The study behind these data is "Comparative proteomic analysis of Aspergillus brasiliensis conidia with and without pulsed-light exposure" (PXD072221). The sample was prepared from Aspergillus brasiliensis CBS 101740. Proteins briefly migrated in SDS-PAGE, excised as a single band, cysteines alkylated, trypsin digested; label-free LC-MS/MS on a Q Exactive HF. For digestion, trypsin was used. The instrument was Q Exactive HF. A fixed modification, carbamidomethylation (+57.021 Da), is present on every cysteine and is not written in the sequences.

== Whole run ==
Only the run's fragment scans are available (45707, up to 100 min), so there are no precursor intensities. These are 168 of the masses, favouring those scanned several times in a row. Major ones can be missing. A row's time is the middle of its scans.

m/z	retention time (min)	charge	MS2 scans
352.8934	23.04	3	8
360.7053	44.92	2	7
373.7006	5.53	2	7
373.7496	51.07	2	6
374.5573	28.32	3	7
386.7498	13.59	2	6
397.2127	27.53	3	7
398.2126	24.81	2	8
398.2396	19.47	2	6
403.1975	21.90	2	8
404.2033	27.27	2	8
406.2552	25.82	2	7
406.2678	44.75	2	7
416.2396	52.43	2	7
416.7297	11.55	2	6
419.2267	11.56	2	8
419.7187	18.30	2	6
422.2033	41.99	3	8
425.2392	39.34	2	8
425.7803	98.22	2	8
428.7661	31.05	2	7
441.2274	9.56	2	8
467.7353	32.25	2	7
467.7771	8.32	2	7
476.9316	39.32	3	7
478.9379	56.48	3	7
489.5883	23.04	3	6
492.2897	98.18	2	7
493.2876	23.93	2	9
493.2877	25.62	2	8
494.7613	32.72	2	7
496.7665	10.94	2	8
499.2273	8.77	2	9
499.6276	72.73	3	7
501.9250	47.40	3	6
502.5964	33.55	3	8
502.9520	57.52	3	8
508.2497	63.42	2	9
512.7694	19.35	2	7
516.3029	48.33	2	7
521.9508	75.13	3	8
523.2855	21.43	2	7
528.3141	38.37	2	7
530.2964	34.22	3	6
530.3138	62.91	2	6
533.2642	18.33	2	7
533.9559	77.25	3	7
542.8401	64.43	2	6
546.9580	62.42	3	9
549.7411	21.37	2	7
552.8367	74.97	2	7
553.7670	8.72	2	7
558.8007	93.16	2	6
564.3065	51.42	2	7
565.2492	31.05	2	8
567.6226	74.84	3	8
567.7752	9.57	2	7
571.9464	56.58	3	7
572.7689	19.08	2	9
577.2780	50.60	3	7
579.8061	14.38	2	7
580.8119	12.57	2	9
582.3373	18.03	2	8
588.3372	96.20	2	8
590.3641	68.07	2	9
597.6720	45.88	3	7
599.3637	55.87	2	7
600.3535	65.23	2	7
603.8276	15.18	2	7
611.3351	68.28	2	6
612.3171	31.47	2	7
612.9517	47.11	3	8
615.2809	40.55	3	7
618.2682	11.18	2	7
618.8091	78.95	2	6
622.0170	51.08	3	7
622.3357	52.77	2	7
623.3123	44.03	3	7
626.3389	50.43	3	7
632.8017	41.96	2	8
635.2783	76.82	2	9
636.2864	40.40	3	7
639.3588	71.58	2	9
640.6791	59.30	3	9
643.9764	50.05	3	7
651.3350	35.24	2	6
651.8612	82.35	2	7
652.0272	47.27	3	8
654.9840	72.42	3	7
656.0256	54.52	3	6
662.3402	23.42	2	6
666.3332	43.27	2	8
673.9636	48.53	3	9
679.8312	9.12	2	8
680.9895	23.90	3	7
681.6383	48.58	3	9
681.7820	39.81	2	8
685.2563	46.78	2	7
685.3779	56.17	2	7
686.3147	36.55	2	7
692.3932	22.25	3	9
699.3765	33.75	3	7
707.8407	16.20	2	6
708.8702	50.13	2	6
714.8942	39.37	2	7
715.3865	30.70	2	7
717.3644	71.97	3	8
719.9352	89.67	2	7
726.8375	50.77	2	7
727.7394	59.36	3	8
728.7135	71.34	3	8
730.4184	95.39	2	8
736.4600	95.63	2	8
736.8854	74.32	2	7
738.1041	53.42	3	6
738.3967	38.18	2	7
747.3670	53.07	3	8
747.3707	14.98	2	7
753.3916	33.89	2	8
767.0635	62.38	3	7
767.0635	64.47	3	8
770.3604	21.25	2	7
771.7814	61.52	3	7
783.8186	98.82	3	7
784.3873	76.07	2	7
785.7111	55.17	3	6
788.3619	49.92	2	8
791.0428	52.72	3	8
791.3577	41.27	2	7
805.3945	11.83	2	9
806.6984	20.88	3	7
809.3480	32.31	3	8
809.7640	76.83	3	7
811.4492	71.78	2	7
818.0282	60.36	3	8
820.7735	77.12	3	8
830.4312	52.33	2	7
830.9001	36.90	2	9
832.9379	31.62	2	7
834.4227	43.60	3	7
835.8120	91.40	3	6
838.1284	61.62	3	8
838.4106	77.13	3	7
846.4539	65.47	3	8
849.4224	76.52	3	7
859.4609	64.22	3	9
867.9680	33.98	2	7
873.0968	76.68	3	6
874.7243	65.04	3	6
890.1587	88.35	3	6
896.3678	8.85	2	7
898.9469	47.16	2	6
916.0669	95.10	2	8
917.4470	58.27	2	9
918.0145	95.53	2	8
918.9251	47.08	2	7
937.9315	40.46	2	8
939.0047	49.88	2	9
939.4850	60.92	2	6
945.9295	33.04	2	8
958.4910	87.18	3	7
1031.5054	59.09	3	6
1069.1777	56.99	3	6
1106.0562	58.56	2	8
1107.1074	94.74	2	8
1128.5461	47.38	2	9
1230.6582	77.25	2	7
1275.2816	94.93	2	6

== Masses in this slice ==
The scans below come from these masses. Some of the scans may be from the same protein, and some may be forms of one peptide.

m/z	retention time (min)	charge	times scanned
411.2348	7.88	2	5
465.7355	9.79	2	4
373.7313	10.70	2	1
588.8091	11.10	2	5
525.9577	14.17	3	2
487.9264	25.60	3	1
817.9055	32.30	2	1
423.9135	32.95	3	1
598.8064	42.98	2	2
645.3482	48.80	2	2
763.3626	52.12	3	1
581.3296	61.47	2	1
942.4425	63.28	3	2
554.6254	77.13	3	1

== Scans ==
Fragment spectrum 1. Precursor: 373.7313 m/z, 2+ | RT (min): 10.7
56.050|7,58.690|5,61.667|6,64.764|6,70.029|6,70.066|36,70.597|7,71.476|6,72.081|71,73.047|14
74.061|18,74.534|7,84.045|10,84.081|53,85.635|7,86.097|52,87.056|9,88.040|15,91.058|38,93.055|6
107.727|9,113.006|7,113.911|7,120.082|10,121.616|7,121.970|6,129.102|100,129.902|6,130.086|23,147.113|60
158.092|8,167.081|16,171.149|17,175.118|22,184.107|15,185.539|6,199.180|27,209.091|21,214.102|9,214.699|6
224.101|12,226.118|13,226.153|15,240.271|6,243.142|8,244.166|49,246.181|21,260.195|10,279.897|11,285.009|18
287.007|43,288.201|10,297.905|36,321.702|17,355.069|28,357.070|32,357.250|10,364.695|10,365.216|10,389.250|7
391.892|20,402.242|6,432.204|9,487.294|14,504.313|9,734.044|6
Hits: unknown

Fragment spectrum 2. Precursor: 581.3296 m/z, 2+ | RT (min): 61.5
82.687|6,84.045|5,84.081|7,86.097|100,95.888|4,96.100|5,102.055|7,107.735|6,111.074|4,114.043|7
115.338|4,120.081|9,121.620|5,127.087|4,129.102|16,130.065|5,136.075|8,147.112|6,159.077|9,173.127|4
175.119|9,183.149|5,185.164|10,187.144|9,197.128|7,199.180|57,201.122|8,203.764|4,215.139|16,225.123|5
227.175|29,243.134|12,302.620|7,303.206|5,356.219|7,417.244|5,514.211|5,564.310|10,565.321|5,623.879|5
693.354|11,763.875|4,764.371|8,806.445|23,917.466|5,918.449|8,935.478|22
Hits:
* LLEIEFNGVK (0.99)
From: V-type proton ATPase catalytic subunit A (ASPBRDRAFT_116868, A0A1L9UVR8)
Fragment assignments:
m/z 84.045: immonium E-H2O
m/z 84.081: immonium K-NH3
m/z 86.097: immonium L/I
m/z 102.055: immonium E
m/z 120.081: immonium F
m/z 129.102: y1-H2O
m/z 147.112: y1
m/z 199.180: a2
m/z 215.139: int LE-CO
m/z 225.123: int LE-H2O
m/z 227.175: b2
m/z 243.134: int LE
m/z 303.206: y3
m/z 356.219: b3
m/z 417.244: y4
m/z 564.310: y5
m/z 693.354: y6
m/z 806.445: y7
m/z 917.466: y8-H2O
m/z 918.449: y8-NH3
m/z 935.478: y8

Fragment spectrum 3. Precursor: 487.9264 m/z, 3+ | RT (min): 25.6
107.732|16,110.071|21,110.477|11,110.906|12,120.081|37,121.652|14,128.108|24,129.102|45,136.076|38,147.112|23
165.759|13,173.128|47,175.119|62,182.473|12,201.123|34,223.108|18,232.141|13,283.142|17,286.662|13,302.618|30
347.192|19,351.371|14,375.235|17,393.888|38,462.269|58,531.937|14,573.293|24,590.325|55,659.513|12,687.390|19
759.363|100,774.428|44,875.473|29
Hits:
* VRDATTDIQSSLR (0.90)
From: V-type proton ATPase catalytic subunit A (ASPBRDRAFT_116868, A0A1L9UVR8)
Fragment assignments:
m/z 120.081: b2-NH3^2
m/z 175.119: y1
m/z 286.662: y5-H2O^2
m/z 375.235: y3
m/z 462.269: y4
m/z 573.293: y5-NH3
m/z 590.325: y5
m/z 759.363: b7

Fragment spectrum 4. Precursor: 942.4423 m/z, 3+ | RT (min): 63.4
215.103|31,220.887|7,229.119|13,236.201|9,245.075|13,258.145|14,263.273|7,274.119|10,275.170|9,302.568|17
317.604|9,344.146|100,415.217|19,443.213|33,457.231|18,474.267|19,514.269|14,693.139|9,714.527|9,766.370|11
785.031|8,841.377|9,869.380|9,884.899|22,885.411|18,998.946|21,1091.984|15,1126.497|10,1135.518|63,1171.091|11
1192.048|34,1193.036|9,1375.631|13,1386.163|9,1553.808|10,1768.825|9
Hits:
* VDEVISWLDSNQTAEKDEYEAQQK (0.90)
From: Endoplasmic reticulum chaperone BIP (ASPBRDRAFT_54786, A0A1L9UND1)
Fragment assignments:
m/z 215.103: b2
m/z 229.119: int EV
m/z 245.075: int DE
m/z 258.145: y2-NH3
m/z 274.119: int SW
m/z 275.170: y2
m/z 344.146: b3
m/z 415.217: a4
m/z 443.213: b4
m/z 457.231: int DEVI
m/z 474.267: y4
m/z 766.370: y6
m/z 841.377: y14^2
m/z 884.899: y15^2
m/z 998.946: y17^2
m/z 1091.984: y18^2
m/z 1126.497: y19-H2O^2
m/z 1135.518: y19^2
m/z 1192.048: y20^2
m/z 1768.825: y15

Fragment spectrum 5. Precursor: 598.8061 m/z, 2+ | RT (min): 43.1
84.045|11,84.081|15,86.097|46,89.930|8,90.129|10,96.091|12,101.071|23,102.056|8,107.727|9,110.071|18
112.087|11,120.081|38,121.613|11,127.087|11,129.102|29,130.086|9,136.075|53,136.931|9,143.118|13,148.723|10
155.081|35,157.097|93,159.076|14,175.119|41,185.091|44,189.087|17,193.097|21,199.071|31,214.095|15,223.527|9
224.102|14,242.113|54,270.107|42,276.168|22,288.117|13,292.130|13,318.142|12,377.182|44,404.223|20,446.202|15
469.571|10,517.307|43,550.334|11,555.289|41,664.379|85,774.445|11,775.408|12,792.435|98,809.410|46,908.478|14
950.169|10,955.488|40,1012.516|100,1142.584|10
Hits: no confident match

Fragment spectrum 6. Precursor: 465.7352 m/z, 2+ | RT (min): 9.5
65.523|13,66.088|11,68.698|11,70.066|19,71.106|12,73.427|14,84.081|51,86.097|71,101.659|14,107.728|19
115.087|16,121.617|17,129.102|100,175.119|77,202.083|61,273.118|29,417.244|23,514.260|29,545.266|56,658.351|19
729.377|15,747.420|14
Hits:
* SNALGSPER (0.99)
From: V-type proton ATPase catalytic subunit A (ASPBRDRAFT_116868, A0A1L9UVR8)
Fragment assignments:
m/z 70.066: immonium P
m/z 86.097: immonium L/I
m/z 175.119: y1
m/z 202.083: b2
m/z 273.118: b3
m/z 545.266: y5
m/z 658.351: y6
m/z 729.377: y7

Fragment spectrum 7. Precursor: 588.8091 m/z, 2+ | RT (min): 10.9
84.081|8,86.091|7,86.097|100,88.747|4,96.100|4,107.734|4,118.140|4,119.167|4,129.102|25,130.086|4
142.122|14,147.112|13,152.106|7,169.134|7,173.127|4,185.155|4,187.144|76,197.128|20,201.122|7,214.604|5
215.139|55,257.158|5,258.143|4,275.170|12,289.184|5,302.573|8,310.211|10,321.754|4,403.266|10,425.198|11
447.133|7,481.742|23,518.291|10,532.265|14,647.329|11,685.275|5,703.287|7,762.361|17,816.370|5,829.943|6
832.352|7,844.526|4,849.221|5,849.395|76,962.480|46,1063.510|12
Hits:
* LTISDEDKQK (0.99)
From: Endoplasmic reticulum chaperone BIP (ASPBRDRAFT_54786, A0A1L9UND1)
Fragment assignments:
m/z 84.081: immonium K-NH3
m/z 86.097: immonium L/I
m/z 129.102: y1-H2O
m/z 130.086: y1-NH3
m/z 147.112: y1
m/z 173.127: int IS-CO
m/z 187.144: a2
m/z 197.128: b2-H2O
m/z 201.122: int IS
m/z 215.139: b2
m/z 257.158: y2-H2O
m/z 258.143: y2-NH3
m/z 275.170: y2
m/z 310.211: b3-H2O
m/z 403.266: y3
m/z 425.198: y7^2
m/z 447.133: int SDED
m/z 481.742: y8^2
m/z 518.291: y4
m/z 532.265: y9^2
m/z 647.329: y5
m/z 762.361: y6
m/z 849.395: y7
m/z 962.480: y8

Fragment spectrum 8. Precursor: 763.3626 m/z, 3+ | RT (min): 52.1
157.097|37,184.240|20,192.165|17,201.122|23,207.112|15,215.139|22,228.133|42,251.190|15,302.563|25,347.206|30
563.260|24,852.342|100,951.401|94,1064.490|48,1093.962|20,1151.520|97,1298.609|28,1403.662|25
Hits: unknown

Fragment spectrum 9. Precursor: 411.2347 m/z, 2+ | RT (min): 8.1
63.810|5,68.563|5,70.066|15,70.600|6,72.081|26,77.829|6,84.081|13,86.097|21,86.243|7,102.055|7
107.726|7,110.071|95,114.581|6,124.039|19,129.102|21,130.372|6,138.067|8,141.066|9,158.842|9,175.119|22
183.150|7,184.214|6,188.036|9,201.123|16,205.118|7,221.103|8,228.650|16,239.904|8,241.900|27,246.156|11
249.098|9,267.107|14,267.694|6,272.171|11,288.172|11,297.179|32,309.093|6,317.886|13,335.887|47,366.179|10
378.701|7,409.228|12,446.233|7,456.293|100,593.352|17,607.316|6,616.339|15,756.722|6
Hits:
* DIHPALR (0.65)
From: Uncharacterized protein (ASPBRDRAFT_55129, A0A1L9UJJ8), if the peptide is right
Fragment assignments:
m/z 70.066: immonium P
m/z 86.097: immonium L/I
m/z 110.071: immonium H
m/z 175.119: y1
m/z 201.123: a2
m/z 228.650: y4^2
m/z 297.179: y5^2
m/z 366.179: b3
m/z 456.293: y4
m/z 593.352: y5

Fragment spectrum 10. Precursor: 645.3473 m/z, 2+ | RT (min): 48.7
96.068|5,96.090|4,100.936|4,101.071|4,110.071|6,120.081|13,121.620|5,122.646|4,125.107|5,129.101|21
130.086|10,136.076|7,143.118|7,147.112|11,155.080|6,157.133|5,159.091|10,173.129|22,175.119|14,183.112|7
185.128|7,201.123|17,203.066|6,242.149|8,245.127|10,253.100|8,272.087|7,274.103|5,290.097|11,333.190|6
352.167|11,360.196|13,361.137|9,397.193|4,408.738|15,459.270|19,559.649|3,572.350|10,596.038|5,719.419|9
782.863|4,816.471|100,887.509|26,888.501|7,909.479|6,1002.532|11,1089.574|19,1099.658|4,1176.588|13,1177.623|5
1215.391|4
Hits:
* LSSDAPFIVGQR (0.99)
From: V-type proton ATPase catalytic subunit A (ASPBRDRAFT_116868, A0A1L9UVR8)
Fragment assignments:
m/z 101.071: immonium Q
m/z 120.081: immonium F
m/z 173.129: a2
m/z 175.119: y1
m/z 183.112: b2-H2O
m/z 201.123: b2
m/z 203.066: int SD
m/z 245.127: int PF
m/z 272.087: int SSD-H2O
m/z 274.103: int SDA
m/z 290.097: int SSD
m/z 360.196: y3
m/z 361.137: int SSDA
m/z 408.738: y7^2
m/z 459.270: y4
m/z 572.350: y5
m/z 719.419: y6
m/z 816.471: y7
m/z 887.509: y8
m/z 1002.532: y9
m/z 1089.574: y10
m/z 1176.588: y11

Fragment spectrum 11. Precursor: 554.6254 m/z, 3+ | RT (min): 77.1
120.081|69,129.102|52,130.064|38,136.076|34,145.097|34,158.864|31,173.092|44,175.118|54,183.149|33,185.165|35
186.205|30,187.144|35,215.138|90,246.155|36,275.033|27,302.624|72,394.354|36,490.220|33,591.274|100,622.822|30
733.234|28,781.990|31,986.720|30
Hits:
* TALTLTVEELTDEAR (0.90)
From: Dolichyl-diphosphooligosaccharide--protein glycosyltransferase subunit 1 (ASPBRDRAFT_368215, A0A1L9UUP9)
Fragment assignments:
m/z 145.097: a2
m/z 173.092: b2
m/z 175.118: y1
m/z 246.155: y2
m/z 490.220: y4
m/z 591.274: y5

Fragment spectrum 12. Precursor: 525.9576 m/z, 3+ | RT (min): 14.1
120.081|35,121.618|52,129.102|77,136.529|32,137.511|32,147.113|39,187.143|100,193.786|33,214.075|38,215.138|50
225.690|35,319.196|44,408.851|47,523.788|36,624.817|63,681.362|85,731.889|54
Compared with scan 7, this peptide measures about 399.25 Da heavier. Recurring here: scan 7's b2 and y1. Shifted by that mass, divided by the ion's charge: that scan's y7^2 to 624.817 (y11^2 here), y8^2 to 681.362 (y12^2 here), y9^2 to 731.889 (y13^2 here).
Hits:
* LTISDEDKQKVTAK (0.90)
From: Endoplasmic reticulum chaperone BIP (ASPBRDRAFT_54786, A0A1L9UND1)
Fragment assignments:
m/z 129.102: y1-H2O
m/z 147.113: y1
m/z 187.143: a2
m/z 215.138: b2
m/z 319.196: y3
m/z 523.788: y9^2
m/z 624.817: y11^2
m/z 681.362: y12^2
m/z 731.889: y13^2

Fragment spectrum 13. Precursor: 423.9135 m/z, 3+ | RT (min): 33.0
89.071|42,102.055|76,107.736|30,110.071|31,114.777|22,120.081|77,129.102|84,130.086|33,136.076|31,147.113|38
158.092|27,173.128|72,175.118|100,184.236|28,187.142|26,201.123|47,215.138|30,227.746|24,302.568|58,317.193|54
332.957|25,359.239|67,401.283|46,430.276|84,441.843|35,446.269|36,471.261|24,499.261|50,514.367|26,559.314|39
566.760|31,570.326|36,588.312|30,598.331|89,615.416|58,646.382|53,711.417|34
Hits:
* SSRPAVLELAAR (0.99)
From: Sugar phosphate phosphatase (ASPBRDRAFT_33255, A0A1L9UAJ9)
Fragment assignments:
m/z 102.055: immonium E
m/z 158.092: y1-NH3
m/z 175.118: y1
m/z 317.193: y3
m/z 430.276: y4
m/z 499.261: b5
m/z 559.314: y5
m/z 598.331: b6
m/z 711.417: b7

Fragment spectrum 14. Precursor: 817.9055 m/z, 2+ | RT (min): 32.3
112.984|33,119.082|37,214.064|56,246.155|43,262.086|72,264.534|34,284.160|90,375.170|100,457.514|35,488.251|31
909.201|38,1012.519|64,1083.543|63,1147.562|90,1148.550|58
Hits:
* TCLIANTSNM(+15.99)PVAAR (0.90)
From: V-type proton ATPase catalytic subunit A (ASPBRDRAFT_116868, A0A1L9UVR8)
Fragment assignments:
m/z 246.155: y2
m/z 262.086: b2
m/z 375.170: b3
m/z 488.251: b4
m/z 1012.519: y10-CH4SO
m/z 1147.562: y11

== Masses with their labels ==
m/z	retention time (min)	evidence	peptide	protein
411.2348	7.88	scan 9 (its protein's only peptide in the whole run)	DIHPALR (uncertain)	Uncharacterized protein (A0A1L9UJJ8), if the peptide is right (rests on one peptide)
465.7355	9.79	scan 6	SNALGSPER	V-type proton ATPase catalytic subunit A (A0A1L9UVR8)
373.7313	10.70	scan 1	unlabelled	-
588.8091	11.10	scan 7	LTISDEDKQK	Endoplasmic reticulum chaperone BIP (A0A1L9UND1)
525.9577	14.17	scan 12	LTISDEDKQKVTAK	Endoplasmic reticulum chaperone BIP (A0A1L9UND1)
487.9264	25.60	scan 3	VRDATTDIQSSLR	V-type proton ATPase catalytic subunit A (A0A1L9UVR8)
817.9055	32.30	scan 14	TCLIANTSNM(+15.99)PVAAR	V-type proton ATPase catalytic subunit A (A0A1L9UVR8)
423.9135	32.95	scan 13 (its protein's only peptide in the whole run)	SSRPAVLELAAR	Sugar phosphate phosphatase (A0A1L9UAJ9) (rests on one peptide)
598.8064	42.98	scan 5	unlabelled	-
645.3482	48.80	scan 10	LSSDAPFIVGQR	V-type proton ATPase catalytic subunit A (A0A1L9UVR8)
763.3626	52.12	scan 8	unlabelled	-
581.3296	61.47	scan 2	LLEIEFNGVK	V-type proton ATPase catalytic subunit A (A0A1L9UVR8)
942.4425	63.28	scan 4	VDEVISWLDSNQTAEKDEYEAQQK	Endoplasmic reticulum chaperone BIP (A0A1L9UND1)
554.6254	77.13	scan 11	TALTLTVEELTDEAR	Dolichyl-diphosphooligosaccharide--protein glycosyltransferase subunit 1 (A0A1L9UUP9)

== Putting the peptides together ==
- Scans 2, 3, 6, 10 and 14: 5 peptides of V-type proton ATPase catalytic subunit A (ASPBRDRAFT_116868, A0A1L9UVR8). These scans cover residues 185-194, 215-226, 303-317, 386-394 and 558-570 of its 604 residues.
- Scans 4, 7 and 12: 3 peptides of Endoplasmic reticulum chaperone BIP (ASPBRDRAFT_54786, A0A1L9UND1). These scans cover residues 556-593 of its 637 residues.